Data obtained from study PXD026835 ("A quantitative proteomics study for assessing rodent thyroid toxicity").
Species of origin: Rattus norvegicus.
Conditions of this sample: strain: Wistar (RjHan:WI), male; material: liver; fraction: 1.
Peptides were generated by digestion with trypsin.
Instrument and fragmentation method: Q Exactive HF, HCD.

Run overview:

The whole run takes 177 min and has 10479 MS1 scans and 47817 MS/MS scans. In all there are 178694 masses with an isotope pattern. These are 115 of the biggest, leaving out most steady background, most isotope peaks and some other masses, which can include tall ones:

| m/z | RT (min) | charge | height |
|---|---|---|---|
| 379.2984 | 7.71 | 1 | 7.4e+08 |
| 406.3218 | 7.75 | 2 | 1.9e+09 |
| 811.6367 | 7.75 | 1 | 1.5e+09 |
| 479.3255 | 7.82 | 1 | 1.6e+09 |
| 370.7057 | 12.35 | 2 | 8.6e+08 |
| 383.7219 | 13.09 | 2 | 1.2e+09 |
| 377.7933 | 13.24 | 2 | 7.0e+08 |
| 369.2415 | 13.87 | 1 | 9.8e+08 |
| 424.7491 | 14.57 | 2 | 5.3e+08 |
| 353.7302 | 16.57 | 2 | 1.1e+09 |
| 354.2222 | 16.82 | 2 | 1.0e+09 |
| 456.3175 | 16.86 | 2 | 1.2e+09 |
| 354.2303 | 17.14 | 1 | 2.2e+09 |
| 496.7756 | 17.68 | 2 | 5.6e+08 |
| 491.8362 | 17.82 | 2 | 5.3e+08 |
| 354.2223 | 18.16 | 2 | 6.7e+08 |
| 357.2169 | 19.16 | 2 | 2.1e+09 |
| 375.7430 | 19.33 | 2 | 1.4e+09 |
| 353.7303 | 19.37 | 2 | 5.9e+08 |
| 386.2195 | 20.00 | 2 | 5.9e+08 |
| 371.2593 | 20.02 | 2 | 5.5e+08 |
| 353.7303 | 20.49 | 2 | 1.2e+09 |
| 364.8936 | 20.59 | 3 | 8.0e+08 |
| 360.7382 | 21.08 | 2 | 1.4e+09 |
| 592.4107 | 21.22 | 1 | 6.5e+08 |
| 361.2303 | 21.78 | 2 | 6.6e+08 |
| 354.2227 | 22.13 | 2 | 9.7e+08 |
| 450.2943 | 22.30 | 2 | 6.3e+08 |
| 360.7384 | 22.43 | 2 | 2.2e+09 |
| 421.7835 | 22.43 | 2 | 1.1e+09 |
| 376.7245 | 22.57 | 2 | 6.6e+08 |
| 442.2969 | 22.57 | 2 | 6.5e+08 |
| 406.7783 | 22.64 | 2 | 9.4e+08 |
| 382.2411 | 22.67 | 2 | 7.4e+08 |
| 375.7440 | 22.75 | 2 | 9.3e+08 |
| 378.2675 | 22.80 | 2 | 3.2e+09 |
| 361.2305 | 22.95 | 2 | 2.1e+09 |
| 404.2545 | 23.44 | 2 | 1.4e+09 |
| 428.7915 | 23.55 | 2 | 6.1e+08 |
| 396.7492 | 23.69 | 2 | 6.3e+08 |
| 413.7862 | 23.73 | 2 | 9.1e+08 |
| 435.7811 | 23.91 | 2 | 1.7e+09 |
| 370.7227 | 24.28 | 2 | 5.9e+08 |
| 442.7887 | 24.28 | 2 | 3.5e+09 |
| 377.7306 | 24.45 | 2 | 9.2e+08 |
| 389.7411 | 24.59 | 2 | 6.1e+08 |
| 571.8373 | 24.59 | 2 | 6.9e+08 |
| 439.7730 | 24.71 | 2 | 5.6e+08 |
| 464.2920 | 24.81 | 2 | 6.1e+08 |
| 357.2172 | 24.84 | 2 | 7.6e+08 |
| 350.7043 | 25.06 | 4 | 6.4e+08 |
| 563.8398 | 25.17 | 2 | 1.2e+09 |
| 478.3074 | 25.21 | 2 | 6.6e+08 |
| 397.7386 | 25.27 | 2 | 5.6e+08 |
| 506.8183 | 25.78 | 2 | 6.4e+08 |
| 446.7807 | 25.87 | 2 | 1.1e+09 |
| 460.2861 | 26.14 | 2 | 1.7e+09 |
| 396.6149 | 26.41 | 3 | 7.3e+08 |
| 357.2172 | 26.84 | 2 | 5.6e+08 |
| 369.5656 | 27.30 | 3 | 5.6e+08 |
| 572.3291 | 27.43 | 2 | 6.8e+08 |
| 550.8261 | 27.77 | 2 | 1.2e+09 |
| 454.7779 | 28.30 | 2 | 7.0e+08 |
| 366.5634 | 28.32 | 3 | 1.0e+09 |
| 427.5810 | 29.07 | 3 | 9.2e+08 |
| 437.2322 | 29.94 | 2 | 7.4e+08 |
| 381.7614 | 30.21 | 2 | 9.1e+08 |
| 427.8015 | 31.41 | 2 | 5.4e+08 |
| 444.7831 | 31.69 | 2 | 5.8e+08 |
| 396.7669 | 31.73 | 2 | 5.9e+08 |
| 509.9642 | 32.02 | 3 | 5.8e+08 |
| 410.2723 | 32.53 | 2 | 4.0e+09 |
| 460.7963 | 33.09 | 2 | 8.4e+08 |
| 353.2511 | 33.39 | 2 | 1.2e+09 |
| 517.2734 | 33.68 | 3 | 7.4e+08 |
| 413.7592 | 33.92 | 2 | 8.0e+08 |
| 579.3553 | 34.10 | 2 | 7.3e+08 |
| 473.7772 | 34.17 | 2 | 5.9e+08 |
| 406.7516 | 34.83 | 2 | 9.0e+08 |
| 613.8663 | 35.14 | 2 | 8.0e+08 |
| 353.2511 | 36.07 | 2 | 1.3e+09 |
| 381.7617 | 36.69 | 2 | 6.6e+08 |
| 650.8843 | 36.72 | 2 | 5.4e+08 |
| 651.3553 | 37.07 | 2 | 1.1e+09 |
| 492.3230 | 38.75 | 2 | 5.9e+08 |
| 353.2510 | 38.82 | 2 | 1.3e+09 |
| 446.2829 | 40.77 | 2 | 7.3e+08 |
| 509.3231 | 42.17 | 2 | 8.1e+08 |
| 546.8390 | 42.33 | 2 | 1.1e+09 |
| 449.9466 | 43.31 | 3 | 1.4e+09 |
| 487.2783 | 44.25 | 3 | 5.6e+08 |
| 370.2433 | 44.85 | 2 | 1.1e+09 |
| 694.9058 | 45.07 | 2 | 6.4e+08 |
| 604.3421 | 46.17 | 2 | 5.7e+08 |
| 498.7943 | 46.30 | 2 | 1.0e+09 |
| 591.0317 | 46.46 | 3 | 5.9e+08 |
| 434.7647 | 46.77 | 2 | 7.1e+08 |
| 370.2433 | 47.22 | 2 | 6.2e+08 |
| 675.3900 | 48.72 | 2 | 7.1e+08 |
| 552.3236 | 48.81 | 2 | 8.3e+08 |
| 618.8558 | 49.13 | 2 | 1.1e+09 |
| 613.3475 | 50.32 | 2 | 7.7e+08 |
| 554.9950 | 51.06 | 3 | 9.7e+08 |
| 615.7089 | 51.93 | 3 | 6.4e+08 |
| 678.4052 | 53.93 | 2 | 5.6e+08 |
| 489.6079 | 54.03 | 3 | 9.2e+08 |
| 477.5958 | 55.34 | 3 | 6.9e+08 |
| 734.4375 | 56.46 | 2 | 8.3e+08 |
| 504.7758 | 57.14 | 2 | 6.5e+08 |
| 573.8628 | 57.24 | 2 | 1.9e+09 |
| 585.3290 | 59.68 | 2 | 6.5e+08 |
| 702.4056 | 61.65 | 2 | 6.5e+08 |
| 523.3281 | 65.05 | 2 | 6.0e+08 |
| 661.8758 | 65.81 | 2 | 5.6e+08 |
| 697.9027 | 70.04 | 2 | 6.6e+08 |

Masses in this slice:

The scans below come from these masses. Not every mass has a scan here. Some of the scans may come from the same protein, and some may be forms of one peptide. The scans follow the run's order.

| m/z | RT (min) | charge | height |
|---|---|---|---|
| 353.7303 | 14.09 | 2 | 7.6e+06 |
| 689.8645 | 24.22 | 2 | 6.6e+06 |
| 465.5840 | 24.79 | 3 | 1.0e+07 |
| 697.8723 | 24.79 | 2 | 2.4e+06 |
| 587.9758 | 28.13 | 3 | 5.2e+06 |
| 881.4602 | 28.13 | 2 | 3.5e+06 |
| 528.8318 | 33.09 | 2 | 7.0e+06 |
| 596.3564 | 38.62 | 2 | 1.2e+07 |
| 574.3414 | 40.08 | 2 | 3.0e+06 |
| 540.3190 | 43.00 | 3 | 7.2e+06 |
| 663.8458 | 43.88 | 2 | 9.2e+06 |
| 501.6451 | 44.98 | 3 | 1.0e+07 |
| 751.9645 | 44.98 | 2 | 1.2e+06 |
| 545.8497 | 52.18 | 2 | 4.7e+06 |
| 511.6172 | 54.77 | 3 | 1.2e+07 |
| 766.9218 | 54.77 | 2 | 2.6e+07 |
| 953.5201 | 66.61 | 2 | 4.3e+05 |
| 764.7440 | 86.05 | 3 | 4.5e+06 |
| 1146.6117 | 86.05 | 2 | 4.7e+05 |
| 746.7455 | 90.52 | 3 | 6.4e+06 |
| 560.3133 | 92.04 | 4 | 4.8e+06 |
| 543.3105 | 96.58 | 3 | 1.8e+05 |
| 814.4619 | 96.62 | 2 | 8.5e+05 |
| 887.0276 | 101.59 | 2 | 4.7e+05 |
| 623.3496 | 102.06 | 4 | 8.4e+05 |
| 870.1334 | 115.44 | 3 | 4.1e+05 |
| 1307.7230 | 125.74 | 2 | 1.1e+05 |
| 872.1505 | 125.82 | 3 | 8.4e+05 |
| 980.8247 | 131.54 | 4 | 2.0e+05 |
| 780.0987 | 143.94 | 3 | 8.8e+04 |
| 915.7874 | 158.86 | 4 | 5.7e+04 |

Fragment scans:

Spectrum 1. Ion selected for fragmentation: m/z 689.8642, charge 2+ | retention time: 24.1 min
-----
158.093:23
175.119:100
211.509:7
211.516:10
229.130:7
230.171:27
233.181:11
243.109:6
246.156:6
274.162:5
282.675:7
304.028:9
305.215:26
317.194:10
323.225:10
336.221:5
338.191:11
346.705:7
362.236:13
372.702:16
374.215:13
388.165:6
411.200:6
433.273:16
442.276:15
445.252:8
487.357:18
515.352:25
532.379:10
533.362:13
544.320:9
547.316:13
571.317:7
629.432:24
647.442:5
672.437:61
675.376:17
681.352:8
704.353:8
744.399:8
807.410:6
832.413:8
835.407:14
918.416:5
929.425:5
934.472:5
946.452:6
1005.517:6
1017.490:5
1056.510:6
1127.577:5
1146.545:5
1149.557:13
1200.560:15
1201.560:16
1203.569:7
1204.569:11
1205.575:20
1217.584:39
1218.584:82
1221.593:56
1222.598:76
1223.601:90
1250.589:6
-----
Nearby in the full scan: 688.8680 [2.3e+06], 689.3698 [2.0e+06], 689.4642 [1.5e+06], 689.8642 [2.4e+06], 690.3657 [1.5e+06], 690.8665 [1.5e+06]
Fragment ions: y1-NH3 (158.093); y1 (175.119); y2-NH3 (229.130); y2 (246.156); whole tag (305.215); y3 (317.194); b1 (362.236); QC[Carbamidomethyl]V internal (388.165); b2 (433.273); y4 (445.252); y5 (544.320); b3 (547.316); b4 (675.376); parent-NH3²⁺ (681.352); y6 (704.353); a5 (807.410); y7 (832.413); b5 (835.407); y8-NH3 (929.425); b6 (934.472); y8 (946.452); y9 (1017.490)
Possible identities:
1) [TMTpro]-GANQC[Carbamidomethyl]VQAAR [0.99]

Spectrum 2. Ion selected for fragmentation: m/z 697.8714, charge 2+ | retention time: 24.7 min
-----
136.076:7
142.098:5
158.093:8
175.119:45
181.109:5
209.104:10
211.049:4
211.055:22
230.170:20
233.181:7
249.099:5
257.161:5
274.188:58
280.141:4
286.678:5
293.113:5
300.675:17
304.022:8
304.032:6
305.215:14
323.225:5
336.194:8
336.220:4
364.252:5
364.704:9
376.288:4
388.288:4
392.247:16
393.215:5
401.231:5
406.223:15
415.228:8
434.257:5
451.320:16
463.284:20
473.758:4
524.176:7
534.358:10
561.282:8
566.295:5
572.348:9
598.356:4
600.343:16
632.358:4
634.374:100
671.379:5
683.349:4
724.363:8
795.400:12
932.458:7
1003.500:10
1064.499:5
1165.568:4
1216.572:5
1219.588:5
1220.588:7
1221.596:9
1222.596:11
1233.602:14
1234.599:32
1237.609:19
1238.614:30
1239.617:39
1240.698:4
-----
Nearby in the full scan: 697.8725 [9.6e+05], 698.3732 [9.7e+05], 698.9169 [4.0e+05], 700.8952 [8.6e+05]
Fragment ions: imm Y (136.076); y1-NH3 (158.093); y1 (175.119); y2-NH3 (257.161); y2 (274.188); AHA internal (280.141); whole tag (305.215); a1 (364.252); b5²⁺ (364.704); b1 (392.247); b6-H2O²⁺ (406.223); b6²⁺ (415.228); b2 (463.284); b8²⁺ (561.282); y4 (566.295); a3 (572.348); b3 (600.343); b4 (671.379); y6 (724.363); y7 (795.400); y8 (932.458); y9 (1003.500)
Possible identities:
1) [TMTpro]-SAHAGTYEVR [0.99]

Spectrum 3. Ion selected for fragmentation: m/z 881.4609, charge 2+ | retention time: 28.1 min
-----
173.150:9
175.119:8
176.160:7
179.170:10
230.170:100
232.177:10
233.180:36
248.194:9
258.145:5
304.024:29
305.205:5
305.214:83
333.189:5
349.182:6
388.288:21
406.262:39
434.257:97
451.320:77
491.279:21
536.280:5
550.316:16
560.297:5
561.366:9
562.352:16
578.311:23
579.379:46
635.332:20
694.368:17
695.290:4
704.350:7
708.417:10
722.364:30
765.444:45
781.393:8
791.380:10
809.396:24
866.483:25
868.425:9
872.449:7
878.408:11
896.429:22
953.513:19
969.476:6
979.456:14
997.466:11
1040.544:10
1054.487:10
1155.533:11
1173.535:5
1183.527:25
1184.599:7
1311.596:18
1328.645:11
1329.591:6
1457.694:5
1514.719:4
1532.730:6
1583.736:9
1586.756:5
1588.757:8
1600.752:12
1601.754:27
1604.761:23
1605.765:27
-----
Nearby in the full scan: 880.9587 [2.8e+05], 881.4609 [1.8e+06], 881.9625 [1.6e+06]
Fragment ions: whole tag (305.214); a1 (406.262); b1 (434.257); y1 (451.320); b2 (491.279); a3 (550.316); b3-H2O (560.297); y2-H2O (561.366); y2-NH3 (562.352); b3 (578.311); y2 (579.379); b4 (635.332); a5 (694.368); b5-H2O (704.350); y3 (708.417); b5 (722.364); y4 (765.444); b6-H2O (791.380); b6 (809.396); y5 (866.483); parent-H2O²⁺ (872.449); b7-H2O (878.408); b7 (896.429); y6 (953.513); a8 (969.476); b8-H2O (979.456); b8 (997.466); y7 (1040.544); b9 (1054.487); b10 (1183.527); y9 (1184.599); b11 (1311.596); y11 (1328.645)
Possible identities:
1) [TMTpro]-EGSGSSSTGEQK[TMTpro] [0.99]

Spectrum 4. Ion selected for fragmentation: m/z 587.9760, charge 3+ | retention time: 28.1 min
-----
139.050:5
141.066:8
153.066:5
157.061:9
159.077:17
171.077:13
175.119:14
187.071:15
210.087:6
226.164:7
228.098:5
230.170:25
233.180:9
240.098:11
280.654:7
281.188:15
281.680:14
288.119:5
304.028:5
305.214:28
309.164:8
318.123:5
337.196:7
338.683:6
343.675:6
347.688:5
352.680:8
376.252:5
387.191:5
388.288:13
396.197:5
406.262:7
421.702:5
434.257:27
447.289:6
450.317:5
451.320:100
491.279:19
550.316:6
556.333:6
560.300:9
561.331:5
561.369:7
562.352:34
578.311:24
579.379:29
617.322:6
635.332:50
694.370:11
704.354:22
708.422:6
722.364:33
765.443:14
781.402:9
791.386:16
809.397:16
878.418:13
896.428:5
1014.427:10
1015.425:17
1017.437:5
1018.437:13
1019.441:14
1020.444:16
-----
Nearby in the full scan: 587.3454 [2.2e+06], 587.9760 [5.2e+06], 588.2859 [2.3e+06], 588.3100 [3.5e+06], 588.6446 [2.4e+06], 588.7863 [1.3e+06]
The same neutral mass as scan 3, at another charge and at about the same time. Recurring here: that scan's b4, b5, b6, b7, y1, y2, y3 and y4.
Fragment ions: TG-H2O internal (141.066); TG internal (159.077); GE internal (187.071); y1²⁺ (226.164); y2-NH3²⁺ (281.680); TGE internal (288.119); whole tag (305.214); a1 (406.262); b1 (434.257); y1 (451.320); b2 (491.279); a3 (550.316); b3-H2O (560.300); y2-H2O (561.369); y2-NH3 (562.352); b3 (578.311); y2 (579.379); b4-H2O (617.322); b4 (635.332); a5 (694.370); b5-H2O (704.354); y3 (708.422); b5 (722.364); y4 (765.443); a6 (781.402); b6-H2O (791.386); b6 (809.397); b7-H2O (878.418); b7 (896.428)
Possible identities:
1) [TMTpro]-EGSGSSSTGEQK[TMTpro] [0.99]

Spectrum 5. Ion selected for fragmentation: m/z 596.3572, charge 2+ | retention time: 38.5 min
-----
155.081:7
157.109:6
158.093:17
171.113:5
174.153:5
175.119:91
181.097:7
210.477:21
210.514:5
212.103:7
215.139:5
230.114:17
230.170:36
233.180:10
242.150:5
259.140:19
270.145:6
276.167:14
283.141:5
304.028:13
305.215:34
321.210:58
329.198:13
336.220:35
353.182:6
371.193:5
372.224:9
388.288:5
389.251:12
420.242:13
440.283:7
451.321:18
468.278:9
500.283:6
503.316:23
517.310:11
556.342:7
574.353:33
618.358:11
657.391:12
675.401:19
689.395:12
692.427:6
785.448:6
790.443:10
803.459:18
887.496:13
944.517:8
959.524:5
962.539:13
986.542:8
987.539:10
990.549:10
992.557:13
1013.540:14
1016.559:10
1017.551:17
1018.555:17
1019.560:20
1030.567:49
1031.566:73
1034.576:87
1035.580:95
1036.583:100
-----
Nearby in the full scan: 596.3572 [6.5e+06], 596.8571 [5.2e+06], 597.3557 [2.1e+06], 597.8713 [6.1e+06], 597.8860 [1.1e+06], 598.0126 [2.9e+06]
Fragment ions: y1-H2O (157.109); y1-NH3 (158.093); y1 (175.119); y2-NH3 (259.140); y2 (276.167); whole tag (305.215); y3-NH3 (372.224); y3 (389.251); y4-NH3 (500.283); b2 (503.316); y4 (517.310); b3-H2O (556.342); b3 (574.353); y5 (618.358); b4-H2O (657.391); b4 (675.401); y6 (689.395); b5-H2O (785.448); y7 (790.443); b5 (803.459)
Possible identities:
1) [TMTpro]-PTATQLTR [0.99]

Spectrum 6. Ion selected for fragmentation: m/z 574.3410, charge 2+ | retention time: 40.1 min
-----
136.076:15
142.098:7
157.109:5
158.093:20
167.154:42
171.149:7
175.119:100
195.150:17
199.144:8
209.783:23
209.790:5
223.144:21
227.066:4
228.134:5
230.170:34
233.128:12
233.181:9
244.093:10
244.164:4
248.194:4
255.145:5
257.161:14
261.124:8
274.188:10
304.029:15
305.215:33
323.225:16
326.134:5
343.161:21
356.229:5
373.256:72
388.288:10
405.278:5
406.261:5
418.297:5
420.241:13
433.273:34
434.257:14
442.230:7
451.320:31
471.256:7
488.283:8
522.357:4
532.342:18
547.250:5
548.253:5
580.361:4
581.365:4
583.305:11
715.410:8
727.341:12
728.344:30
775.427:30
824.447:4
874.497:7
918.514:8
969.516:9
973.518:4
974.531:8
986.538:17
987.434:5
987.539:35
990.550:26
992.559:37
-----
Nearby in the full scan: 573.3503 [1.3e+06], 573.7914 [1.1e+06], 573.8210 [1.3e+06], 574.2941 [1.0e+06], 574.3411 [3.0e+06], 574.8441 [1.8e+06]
Fragment ions: y1-H2O (157.109); y1-NH3 (158.093); y1 (175.119); y2-NH3 (257.161); y2 (274.188); whole tag (305.215); VQD internal (343.161); y3-NH3 (356.229); y3 (373.256); a1 (405.278); b1 (433.273); VQDV internal (442.230); y4-NH3 (471.256); y4 (488.283); b2 (532.342); y6 (715.410); b4 (775.427); b5 (874.497)
Possible identities:
1) [TMTpro]-QVQDVVR [0.99]

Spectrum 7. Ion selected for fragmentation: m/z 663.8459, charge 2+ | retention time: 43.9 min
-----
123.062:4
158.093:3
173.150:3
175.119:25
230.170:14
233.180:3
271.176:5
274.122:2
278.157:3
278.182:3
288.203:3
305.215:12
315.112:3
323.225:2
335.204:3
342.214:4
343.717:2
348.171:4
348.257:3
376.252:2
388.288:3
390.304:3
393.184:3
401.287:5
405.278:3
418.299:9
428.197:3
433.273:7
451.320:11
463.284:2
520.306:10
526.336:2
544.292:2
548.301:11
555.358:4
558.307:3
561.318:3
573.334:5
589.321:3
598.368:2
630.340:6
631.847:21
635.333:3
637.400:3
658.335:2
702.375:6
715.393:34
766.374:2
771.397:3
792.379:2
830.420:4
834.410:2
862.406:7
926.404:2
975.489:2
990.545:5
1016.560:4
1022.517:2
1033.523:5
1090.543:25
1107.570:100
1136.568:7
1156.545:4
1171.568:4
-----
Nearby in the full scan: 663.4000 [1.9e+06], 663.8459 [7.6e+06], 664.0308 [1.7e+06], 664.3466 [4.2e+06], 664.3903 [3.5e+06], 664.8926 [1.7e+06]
Fragment ions: y1-NH3 (158.093); y1 (175.119); y2-NH3 (271.176); y2 (288.203); whole tag (305.215); y3 (401.287); a1 (405.278); b1 (433.273); a2 (520.306); y4-NH3 (544.292); b2 (548.301); y4 (561.318); parent-CH4SO²⁺ (631.847); b4-CH4SO (702.375); y6-CH4SO (715.393); b4 (766.374); y7-CH4SO (830.420); b5-CH4SO (862.406); b5 (926.404); b6-CH4SO (975.489)
Possible identities:
1) [TMTpro]-QDM[Oxidation]AC[Carbamidomethyl]LIR [0.99]

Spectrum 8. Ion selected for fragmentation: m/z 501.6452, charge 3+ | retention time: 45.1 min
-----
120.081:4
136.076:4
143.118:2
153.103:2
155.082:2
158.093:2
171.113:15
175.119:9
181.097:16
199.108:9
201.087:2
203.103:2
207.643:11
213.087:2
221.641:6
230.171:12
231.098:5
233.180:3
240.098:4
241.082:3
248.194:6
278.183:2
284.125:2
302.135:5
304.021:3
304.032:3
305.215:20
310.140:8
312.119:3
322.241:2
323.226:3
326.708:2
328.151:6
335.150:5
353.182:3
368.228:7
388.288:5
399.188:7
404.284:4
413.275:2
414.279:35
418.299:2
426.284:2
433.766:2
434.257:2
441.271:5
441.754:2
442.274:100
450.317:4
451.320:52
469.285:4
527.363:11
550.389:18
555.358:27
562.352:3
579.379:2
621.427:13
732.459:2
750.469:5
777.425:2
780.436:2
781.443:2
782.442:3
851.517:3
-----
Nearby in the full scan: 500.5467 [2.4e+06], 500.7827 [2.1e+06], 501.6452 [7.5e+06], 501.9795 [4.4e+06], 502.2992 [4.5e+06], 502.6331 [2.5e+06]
Fragment ions: AV-CO internal (143.118); AV internal (171.113); PT-H2O internal (181.097); PT internal (199.108); EA internal (201.087); TE-CO internal (203.103); TE-H2O internal (213.087); b1²⁺ (221.641); TE internal (231.098); b2²⁺ (278.183); TEA-H2O internal (284.125); TEA internal (302.135); whole tag (305.215); PTE-H2O internal (310.140); b3²⁺ (326.708); PTE internal (328.151); b4-H2O²⁺ (368.228); PTEA internal (399.188); a1 (414.279); b5²⁺ (441.754); b1 (442.274); y1 (451.320); a2 (527.363); y2 (550.389); b2 (555.358); y3 (621.427); y4-H2O (732.459); y4 (750.469); y5 (851.517)
Possible identities:
1) [TMTpro]-HIPTEAVK[TMTpro] [0.99]

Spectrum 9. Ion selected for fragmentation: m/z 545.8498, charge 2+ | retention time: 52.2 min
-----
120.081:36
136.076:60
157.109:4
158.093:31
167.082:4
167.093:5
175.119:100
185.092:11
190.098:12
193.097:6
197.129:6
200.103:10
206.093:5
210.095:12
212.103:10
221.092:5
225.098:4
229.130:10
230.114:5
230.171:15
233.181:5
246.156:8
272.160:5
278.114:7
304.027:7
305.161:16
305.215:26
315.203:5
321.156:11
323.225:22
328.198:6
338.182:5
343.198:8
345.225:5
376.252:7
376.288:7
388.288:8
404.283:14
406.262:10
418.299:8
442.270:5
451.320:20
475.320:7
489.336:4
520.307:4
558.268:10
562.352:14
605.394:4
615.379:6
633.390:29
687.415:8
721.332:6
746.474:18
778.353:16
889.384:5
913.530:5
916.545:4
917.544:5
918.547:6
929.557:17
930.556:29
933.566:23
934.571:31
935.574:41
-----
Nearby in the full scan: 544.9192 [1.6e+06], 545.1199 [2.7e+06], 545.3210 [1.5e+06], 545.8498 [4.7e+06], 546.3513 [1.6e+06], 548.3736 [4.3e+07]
Fragment ions: y1-H2O (157.109); y1-NH3 (158.093); y1 (175.119); ASA-H2O internal (212.103); y2-NH3 (229.130); ASA internal (230.114); y2 (246.156); SAL internal (272.160); whole tag (305.215); y3-NH3 (328.198); ASAL internal (343.198); y3 (345.225); a1 (376.288); b1 (404.283); b2 (475.320); b3 (562.352); a4 (605.394); b4-H2O (615.379); b4 (633.390); y7 (687.415); b5 (746.474)
Possible identities:
1) [TMTpro]-VASALVAR [0.99]

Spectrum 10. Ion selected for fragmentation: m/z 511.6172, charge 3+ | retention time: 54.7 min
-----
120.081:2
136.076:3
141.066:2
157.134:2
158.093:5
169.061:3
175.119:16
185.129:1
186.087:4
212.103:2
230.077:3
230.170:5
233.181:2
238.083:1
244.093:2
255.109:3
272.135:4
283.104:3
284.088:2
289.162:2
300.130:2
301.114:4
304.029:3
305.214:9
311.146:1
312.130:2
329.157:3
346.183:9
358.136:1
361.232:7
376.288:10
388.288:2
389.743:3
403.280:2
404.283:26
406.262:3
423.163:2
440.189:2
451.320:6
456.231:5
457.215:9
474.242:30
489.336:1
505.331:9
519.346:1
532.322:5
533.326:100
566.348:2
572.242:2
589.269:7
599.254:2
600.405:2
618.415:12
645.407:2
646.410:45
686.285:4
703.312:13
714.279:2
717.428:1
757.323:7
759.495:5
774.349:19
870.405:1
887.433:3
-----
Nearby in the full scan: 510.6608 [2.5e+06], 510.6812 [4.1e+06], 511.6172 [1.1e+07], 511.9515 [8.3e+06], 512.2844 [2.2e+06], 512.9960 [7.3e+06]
Fragment ions: IA-CO internal (157.134); y1-NH3 (158.093); y1 (175.119); IA internal (185.129); AN internal (186.087); ND internal (230.077); DQ internal (244.093); y2-NH3 (272.135); y2 (289.162); QGN internal (300.130); AND internal (301.114); whole tag (305.214); y3-NH3 (329.157); y3 (346.183); NDQ internal (358.136); a1 (376.288); b1 (404.283); y4-H2O (456.231); y4-NH3 (457.215); y4 (474.242); a2 (505.331); b2 (533.326); y5-NH3 (572.242); y5 (589.269); a3 (618.415); b3 (646.410); y6-NH3 (686.285); y6 (703.312); y7-NH3 (757.323); b4 (759.495); y7 (774.349); y8-NH3 (870.405); y8 (887.433)
Possible identities:
1) [TMTpro]-VEIIANDQGNR [0.99]

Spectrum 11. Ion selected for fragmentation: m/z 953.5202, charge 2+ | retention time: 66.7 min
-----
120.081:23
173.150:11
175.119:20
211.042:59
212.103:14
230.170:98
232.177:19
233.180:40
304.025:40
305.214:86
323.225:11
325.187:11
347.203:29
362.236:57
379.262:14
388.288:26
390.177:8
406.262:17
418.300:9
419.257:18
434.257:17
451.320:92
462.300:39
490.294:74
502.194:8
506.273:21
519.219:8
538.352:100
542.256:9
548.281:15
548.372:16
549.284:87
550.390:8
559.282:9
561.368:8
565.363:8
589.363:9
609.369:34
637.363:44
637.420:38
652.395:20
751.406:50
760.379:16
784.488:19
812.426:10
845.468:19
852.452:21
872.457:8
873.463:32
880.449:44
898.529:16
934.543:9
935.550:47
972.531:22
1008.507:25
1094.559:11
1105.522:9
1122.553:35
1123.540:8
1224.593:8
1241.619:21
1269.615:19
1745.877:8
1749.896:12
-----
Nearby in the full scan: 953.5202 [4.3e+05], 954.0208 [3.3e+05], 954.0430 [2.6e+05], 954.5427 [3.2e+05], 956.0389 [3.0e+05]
Fragment ions: imm F (120.081); whole tag (305.214); b1 (362.236); QFN internal (390.177); y1 (451.320); a2 (462.300); b2 (490.294); QFNE internal (519.219); y2 (538.352); a3 (609.369); b3 (637.363); y3 (637.420); b4 (751.406); y4 (784.488); a5 (852.452); b5 (880.449); y5 (898.529); b6 (1008.507); a7 (1094.559); b7-NH3 (1105.522); b7 (1122.553); a8 (1241.619); b8 (1269.615)
Possible identities:
1) [TMTpro]-GQFNEQNFVSK[TMTpro] [0.99]
Likely also present: [TMTpro]-EDPNLVPSVSNK[TMTpro] (2+, m/z 954.04): b2 (549.284); y2 (565.363); y3 (652.395); b4 (760.379); b5 (873.463); y6 (935.550); b6 (972.531)

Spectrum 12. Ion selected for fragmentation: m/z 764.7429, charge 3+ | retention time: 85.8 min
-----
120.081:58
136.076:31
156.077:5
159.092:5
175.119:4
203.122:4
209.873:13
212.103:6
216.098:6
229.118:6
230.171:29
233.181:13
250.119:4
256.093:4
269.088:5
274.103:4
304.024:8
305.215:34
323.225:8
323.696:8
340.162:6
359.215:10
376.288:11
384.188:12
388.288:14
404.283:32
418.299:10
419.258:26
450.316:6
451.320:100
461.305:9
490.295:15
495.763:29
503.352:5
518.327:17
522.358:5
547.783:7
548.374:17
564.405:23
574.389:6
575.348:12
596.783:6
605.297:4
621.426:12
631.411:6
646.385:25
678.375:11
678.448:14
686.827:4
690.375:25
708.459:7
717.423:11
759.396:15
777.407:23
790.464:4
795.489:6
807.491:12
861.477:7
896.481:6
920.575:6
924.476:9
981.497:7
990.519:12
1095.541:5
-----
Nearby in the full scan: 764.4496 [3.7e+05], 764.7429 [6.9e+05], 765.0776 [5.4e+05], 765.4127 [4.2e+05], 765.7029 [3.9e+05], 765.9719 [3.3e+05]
Fragment ions: imm F (120.081); imm Y (136.076); whole tag (305.215); a1 (376.288); b1 (404.283); y1 (451.320); b2 (461.305); y2 (564.405); b3 (575.348); y3 (678.448); b4 (690.375); b5-H2O (759.396); b5 (777.407); y4-NH3 (790.464); y4 (807.491); a6 (896.481); y5 (920.575); b6 (924.476); b7 (981.497); b8 (1095.541)
Possible identities:
1) [TMTpro]-VGNDSFGNNYIENLK[TMTpro] [0.99]

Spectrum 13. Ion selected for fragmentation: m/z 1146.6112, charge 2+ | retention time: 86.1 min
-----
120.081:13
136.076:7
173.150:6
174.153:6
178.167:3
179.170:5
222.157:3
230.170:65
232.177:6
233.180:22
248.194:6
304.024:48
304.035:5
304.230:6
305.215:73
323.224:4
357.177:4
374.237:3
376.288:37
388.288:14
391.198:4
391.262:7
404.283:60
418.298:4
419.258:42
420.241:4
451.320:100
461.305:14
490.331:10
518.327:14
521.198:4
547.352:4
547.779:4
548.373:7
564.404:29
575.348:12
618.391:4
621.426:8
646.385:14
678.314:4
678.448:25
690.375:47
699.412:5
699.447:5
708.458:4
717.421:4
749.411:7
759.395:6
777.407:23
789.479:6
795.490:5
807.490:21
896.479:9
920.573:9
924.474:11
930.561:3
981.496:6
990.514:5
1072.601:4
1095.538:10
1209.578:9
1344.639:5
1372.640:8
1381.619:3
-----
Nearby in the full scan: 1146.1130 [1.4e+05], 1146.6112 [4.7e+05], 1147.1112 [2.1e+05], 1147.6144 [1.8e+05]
Same neutral mass as scan 12, in a different charge state and at about the same time. Recurring here: that scan's b6, b7, b8, y1, y2, y3, y4 and y5.
Fragment ions: imm F (120.081); imm Y (136.076); whole tag (305.215); IEN internal (357.177); a1 (376.288); NYI internal (391.198); b1 (404.283); y1 (451.320); b2 (461.305); a3 (547.352); y2 (564.404); b3 (575.348); y3 (678.448); b4 (690.375); y10-H2O²⁺ (749.411); b5-H2O (759.395); b5 (777.407); y4-H2O (789.479); y4 (807.490); a6 (896.479); y5 (920.573); b6 (924.474); b7 (981.496); b8 (1095.538); b9 (1209.578); b10 (1372.640)
Possible identities:
1) [TMTpro]-VGNDSFGNNYIENLK[TMTpro] [0.99]

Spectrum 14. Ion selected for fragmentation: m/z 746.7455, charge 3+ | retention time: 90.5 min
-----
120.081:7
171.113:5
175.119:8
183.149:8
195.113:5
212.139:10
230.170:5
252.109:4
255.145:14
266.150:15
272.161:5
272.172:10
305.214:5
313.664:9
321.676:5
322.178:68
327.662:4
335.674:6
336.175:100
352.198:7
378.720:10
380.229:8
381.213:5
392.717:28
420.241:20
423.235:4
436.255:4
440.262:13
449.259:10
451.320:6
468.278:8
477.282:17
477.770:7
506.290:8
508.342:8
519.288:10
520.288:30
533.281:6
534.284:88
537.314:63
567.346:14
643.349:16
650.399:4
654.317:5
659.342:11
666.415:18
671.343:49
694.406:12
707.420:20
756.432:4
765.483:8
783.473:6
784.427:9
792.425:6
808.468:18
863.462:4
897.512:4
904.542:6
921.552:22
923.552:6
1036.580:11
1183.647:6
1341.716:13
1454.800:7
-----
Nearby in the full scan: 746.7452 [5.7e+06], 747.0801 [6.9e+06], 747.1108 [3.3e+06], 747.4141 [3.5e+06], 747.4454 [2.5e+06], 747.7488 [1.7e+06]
Fragment ions: imm F (120.081); LG internal (171.113); y1 (175.119); PP internal (195.113); NH internal (252.109); y2-NH3 (255.145); PPA internal (266.150); LGT internal (272.161); y2 (272.172); whole tag (305.214); b3-NH3²⁺ (327.662); b3²⁺ (336.175); b4²⁺ (392.717); b1 (420.241); y4-NH3 (423.235); y4 (440.262); b5²⁺ (449.259); b6²⁺ (477.770); a2 (506.290); b7-H2O²⁺ (519.288); y5-NH3 (520.288); b2 (534.284); y5 (537.314); a3 (643.349); y6 (650.399); b3-NH3 (654.317); b9²⁺ (659.342); b3 (671.343); y7 (707.420); a4 (756.432); b4 (784.427); y8 (808.468); b5 (897.512); y9 (921.552); y10 (1036.580); y11 (1183.647); y13 (1341.716); y14 (1454.800)
Possible identities:
1) [TMTpro]-DNHLLGTFDLTGIPPAPR [0.99]

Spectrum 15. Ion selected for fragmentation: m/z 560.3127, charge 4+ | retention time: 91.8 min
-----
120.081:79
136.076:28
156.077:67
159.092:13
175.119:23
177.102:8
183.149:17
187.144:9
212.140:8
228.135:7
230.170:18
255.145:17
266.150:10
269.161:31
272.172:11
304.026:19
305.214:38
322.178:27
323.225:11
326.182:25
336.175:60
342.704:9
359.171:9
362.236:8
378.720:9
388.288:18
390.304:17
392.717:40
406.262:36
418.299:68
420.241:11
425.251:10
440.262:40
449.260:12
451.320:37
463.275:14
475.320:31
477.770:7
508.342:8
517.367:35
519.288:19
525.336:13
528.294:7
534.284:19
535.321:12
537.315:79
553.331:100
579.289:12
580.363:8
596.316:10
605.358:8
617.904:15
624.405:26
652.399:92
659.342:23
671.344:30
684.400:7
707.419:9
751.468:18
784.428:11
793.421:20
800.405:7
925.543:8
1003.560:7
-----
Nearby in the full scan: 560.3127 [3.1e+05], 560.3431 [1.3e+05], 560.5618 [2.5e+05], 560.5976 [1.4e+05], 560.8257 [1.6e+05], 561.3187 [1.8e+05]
Same neutral mass as scan 14, in a different charge state. Recurring here: scan 14's b5²⁺, b6²⁺, b9²⁺, y1, y2, y4, y5 and y7.
Fragment ions: imm F (120.081); y1 (175.119); y2-NH3 (255.145); PPA internal (266.150); y5²⁺ (269.161); y2 (272.172); whole tag (305.214); y3-NH3 (326.182); b3²⁺ (336.175); b4²⁺ (392.717); b1 (420.241); y4 (440.262); b5²⁺ (449.260); b6²⁺ (477.770); b7-H2O²⁺ (519.288); b7²⁺ (528.294); b2 (534.284); y5 (537.315); b9²⁺ (659.342); b3 (671.344); y7 (707.419); b4 (784.428)
Possible identities:
1) [TMTpro]-DNHLLGTFDLTGIPPAPR [0.99]

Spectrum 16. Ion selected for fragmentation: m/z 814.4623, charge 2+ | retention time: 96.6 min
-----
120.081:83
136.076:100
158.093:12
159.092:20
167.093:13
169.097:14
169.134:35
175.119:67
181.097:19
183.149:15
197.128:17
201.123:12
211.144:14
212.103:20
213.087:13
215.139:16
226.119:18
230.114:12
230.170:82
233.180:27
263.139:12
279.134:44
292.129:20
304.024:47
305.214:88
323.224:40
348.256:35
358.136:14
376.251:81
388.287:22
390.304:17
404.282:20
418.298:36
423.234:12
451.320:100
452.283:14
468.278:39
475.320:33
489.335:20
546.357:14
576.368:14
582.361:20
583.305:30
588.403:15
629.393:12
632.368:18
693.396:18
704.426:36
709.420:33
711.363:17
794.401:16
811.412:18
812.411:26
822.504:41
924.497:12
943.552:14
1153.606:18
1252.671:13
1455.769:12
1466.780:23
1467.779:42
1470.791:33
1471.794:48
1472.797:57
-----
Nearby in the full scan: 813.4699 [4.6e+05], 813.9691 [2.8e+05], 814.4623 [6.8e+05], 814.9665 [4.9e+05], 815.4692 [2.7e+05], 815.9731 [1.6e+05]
Fragment ions: imm F (120.081); y1-NH3 (158.093); y1 (175.119); whole tag (305.214); a1 (348.256); b1 (376.251); y3 (423.234); b2 (475.320); b3 (576.368); b4 (704.426); y7 (811.412); y8 (924.497); b7-H2O (943.552); y10 (1153.606); y11 (1252.671)
Possible identities:
1) [TMTpro]-AVTQLGSMLFTR [0.99]

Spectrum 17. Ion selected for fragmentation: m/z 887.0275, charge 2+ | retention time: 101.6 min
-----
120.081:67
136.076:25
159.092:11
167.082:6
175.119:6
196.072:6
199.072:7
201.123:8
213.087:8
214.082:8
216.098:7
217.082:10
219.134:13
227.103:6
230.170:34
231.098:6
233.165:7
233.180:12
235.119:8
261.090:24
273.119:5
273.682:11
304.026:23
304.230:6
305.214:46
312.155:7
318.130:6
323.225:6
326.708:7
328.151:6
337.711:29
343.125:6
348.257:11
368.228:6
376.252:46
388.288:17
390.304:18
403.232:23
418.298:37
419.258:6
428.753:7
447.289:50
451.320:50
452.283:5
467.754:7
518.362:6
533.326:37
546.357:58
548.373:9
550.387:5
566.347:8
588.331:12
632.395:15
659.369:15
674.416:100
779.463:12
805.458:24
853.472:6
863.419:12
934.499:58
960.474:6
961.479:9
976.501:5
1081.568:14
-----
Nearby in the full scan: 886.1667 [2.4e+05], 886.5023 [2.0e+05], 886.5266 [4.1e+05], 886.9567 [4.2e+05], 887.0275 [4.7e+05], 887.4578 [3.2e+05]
Fragment ions: imm F (120.081); whole tag (305.214); a1 (390.304); b1 (418.298); y1 (451.320); b2 (533.326); y2 (566.347); b3 (632.395); b4 (779.463)
Possible identities:
1) [TMTpro]-IDVFVQSLDK[TMTpro] selected as M+1 [0.99]

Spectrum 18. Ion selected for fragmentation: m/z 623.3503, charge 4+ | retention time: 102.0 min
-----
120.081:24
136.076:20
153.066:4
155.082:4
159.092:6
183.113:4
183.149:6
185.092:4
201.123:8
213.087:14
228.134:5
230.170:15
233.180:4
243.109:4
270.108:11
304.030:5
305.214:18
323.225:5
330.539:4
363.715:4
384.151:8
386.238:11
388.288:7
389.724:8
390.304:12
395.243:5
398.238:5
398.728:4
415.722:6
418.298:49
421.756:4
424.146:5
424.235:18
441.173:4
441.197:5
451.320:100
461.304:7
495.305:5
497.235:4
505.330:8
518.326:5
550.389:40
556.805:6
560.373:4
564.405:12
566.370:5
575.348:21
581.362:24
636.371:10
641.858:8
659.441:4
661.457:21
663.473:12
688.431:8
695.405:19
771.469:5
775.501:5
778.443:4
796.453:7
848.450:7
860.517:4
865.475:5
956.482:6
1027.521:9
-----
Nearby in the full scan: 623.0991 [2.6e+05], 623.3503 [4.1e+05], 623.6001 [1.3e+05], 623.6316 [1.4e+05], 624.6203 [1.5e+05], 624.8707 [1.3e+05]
Fragment ions: nothing assigned
Possible identities: unknown

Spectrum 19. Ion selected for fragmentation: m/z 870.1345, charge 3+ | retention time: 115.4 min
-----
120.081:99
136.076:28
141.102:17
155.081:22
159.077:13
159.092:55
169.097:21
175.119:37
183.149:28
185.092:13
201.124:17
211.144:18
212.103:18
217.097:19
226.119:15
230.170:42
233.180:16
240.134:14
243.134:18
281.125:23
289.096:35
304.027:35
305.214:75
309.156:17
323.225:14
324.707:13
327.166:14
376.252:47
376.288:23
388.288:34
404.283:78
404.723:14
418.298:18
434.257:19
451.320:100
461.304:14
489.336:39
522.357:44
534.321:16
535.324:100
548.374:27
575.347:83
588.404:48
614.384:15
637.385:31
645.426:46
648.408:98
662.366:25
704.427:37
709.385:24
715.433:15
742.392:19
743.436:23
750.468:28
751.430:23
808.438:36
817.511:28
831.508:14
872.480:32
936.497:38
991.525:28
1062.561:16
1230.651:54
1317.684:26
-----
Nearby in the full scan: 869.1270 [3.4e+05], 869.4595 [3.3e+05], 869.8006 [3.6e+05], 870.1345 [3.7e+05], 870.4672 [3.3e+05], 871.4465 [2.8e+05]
Fragment ions: y1 (175.119); PAA internal (240.134); whole tag (305.214); SPAA internal (327.166); a1 (376.288); b1 (404.283); b2 (535.324); b3 (648.408); y6 (662.366); b4 (808.438); b5 (936.497); y9 (991.525); y10 (1062.561); y12 (1230.651); y13 (1317.684)
Possible identities:
1) [TMTpro]-VMIC[Carbamidomethyl]QLEISPAASLEALTMAR [0.99]

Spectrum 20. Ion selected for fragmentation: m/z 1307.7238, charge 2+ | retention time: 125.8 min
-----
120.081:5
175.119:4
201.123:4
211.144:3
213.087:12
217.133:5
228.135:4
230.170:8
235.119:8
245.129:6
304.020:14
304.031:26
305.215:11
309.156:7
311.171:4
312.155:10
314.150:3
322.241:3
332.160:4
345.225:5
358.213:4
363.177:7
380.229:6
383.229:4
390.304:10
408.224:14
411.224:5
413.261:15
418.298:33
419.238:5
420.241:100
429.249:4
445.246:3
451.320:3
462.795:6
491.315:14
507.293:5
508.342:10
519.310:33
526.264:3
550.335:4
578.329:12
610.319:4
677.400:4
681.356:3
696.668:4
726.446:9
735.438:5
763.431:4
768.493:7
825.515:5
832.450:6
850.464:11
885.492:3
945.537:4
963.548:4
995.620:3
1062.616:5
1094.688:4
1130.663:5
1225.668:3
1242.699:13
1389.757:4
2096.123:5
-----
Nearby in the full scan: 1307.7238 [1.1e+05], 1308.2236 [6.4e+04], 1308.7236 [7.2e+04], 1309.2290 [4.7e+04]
Fragment ions: imm F (120.081); y1 (175.119); whole tag (305.215); PFS-H2O internal (314.150); PFS internal (332.160); y3 (345.225); FPL internal (358.213); b1 (420.241); PLFA internal (429.249); PFSI internal (445.246); a2 (491.315); b2 (519.310); a4 (735.438); b4 (763.431); b5-H2O (832.450); b5 (850.464); y8 (885.492); b6-H2O (945.537); b6 (963.548); b7 (1062.616); b8 (1225.668); y11 (1242.699); y12 (1389.757); y18 (2096.123)
Possible identities:
1) [TMTpro]-DVPFSIVYFPLFANLNQLGR [0.99]

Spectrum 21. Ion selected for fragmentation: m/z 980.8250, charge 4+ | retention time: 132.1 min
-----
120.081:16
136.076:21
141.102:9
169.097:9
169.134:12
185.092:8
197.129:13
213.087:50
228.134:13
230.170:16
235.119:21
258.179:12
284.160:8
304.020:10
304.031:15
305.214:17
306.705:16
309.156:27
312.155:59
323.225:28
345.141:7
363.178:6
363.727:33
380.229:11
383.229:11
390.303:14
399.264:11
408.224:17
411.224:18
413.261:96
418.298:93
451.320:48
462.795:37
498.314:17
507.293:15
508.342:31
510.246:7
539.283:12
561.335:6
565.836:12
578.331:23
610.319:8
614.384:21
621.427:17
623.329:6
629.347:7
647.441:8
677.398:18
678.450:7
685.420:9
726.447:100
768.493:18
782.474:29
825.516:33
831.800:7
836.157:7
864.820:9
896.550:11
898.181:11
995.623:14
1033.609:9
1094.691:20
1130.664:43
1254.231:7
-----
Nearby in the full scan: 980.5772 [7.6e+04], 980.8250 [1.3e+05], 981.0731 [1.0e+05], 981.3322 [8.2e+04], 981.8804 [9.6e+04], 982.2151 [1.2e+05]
Fragment ions: nothing assigned
Possible identities: none found

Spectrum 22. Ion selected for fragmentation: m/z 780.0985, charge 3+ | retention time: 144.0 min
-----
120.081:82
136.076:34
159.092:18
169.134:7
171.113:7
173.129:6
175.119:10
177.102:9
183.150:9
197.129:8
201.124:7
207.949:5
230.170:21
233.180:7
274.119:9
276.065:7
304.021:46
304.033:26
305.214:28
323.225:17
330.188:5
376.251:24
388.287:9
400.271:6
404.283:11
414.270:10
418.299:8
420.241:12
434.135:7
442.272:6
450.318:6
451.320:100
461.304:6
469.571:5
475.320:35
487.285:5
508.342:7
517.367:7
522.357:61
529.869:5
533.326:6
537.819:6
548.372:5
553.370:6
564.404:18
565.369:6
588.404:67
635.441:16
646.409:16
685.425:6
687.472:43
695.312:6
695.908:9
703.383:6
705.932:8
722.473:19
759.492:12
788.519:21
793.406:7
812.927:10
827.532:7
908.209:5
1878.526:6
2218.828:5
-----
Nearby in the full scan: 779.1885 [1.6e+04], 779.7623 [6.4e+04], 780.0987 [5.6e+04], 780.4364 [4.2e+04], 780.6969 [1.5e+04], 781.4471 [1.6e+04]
Fragment ions: nothing assigned
Possible identities: unidentified

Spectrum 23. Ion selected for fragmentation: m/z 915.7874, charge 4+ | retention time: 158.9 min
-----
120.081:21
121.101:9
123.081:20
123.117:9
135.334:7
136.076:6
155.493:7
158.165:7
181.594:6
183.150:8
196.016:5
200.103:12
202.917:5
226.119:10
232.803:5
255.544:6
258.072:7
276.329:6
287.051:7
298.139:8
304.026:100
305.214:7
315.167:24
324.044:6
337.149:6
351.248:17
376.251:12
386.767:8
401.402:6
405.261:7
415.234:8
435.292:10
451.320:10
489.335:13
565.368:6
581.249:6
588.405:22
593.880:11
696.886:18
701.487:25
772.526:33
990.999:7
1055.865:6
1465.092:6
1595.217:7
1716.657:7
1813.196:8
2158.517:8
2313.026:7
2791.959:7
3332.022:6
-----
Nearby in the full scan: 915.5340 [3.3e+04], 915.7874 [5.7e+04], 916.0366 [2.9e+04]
Fragment ions: imm F (120.081); imm Y (136.076); y2-H2O (200.103); y3-NH3 (298.139); whole tag (305.214); y3 (315.167); b1 (376.251); PLFG internal (415.234); b2 (489.335); b3 (588.405); b4 (701.487); b5 (772.526)
Possible identities:
1) [TMTpro]-ALVIAPLFGIAQVVYFLGIAESLLGLLQEPQA selected as M+2 [0.60]

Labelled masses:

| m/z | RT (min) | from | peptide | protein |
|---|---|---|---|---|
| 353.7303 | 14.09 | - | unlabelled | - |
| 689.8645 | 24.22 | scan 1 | [TMTpro]-GANQC[Carbamidomethyl]VQAAR | Rbks |
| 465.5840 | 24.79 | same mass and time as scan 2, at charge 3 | [TMTpro]-SAHAGTYEVR | Ssr4 |
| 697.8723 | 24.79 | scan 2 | [TMTpro]-SAHAGTYEVR | Ssr4 |
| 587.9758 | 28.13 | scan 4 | [TMTpro]-EGSGSSSTGEQK[TMTpro] | Hspa9 |
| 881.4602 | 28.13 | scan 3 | [TMTpro]-EGSGSSSTGEQK[TMTpro] | Hspa9 |
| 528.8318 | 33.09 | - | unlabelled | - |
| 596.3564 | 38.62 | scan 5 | [TMTpro]-PTATQLTR | Slc25a22 |
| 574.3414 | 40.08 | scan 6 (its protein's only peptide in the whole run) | [TMTpro]-QVQDVVR | Fads6 (rests on one peptide) |
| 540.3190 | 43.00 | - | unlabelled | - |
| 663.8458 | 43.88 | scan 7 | [TMTpro]-QDM[Oxidation]AC[Carbamidomethyl]LIR | - |
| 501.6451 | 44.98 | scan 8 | [TMTpro]-HIPTEAVK[TMTpro] | Rbks |
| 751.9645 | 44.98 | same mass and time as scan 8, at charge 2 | [TMTpro]-HIPTEAVK[TMTpro] | Rbks |
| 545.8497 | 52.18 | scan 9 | [TMTpro]-VASALVAR | Sepsecs |
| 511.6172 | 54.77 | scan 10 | [TMTpro]-VEIIANDQGNR | Hspa5 (or a close relative) |
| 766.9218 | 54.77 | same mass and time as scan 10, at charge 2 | [TMTpro]-VEIIANDQGNR | Hspa5 (or a close relative) |
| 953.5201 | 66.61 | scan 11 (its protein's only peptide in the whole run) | [TMTpro]-GQFNEQNFVSK[TMTpro] | Oxsm (rests on one peptide) |
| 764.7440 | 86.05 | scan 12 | [TMTpro]-VGNDSFGNNYIENLK[TMTpro] | Rbks |
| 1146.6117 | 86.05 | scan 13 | [TMTpro]-VGNDSFGNNYIENLK[TMTpro] | Rbks |
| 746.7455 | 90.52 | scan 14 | [TMTpro]-DNHLLGTFDLTGIPPAPR | Hspa5 |
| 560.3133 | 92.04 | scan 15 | [TMTpro]-DNHLLGTFDLTGIPPAPR | Hspa5 |
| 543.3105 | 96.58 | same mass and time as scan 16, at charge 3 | [TMTpro]-AVTQLGSMLFTR | Sepsecs |
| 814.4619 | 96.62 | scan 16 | [TMTpro]-AVTQLGSMLFTR | Sepsecs |
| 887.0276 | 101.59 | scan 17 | [TMTpro]-IDVFVQSLDK[TMTpro] selected as M+1 | Sepsecs |
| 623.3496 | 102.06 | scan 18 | unlabelled | - |
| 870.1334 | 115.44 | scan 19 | [TMTpro]-VMIC[Carbamidomethyl]QLEISPAASLEALTMAR | Rbks |
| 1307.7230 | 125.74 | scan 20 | [TMTpro]-DVPFSIVYFPLFANLNQLGR | Slc25a22 |
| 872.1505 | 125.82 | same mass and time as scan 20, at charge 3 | [TMTpro]-DVPFSIVYFPLFANLNQLGR | Slc25a22 |
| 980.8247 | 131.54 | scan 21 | unlabelled | - |
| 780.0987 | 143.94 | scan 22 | unlabelled | - |
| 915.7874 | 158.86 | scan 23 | [TMTpro]-ALVIAPLFGIAQVVYFLGIAESLLGLLQEPQA selected as M+2 (uncertain) | Slc25a22, if the peptide is right |

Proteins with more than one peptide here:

- Scans 1, 8, 12, 13 and 19: 4 peptides of Ribokinase (Rbks, A6HA35). These scans cover residues 56-65, 76-90, 149-169 and 254-261 of its 323 residues.
- Scans 5 and 20: 2 peptides of Mitochondrial glutamate carrier 1 (Slc25a22, A0A0G2K5L2). These scans cover residues 168-175 and 197-216 of its 323 residues. Scan 23 may belong here too.
- Scans 9, 16 and 17: 3 peptides of O-phosphoseryl-tRNA(Sec) selenium transferase (Sepsecs, A6IJH3). These scans cover residues 79-86, 275-284 and 387-398 of its 504 residues.
- Scans 10, 14 and 15: 2 peptides of Endoplasmic reticulum chaperone BiP (Hspa5, P06761). These scans cover residues 50-60 and 475-492 of its 654 residues. 1 of the peptides could also come from a close relative.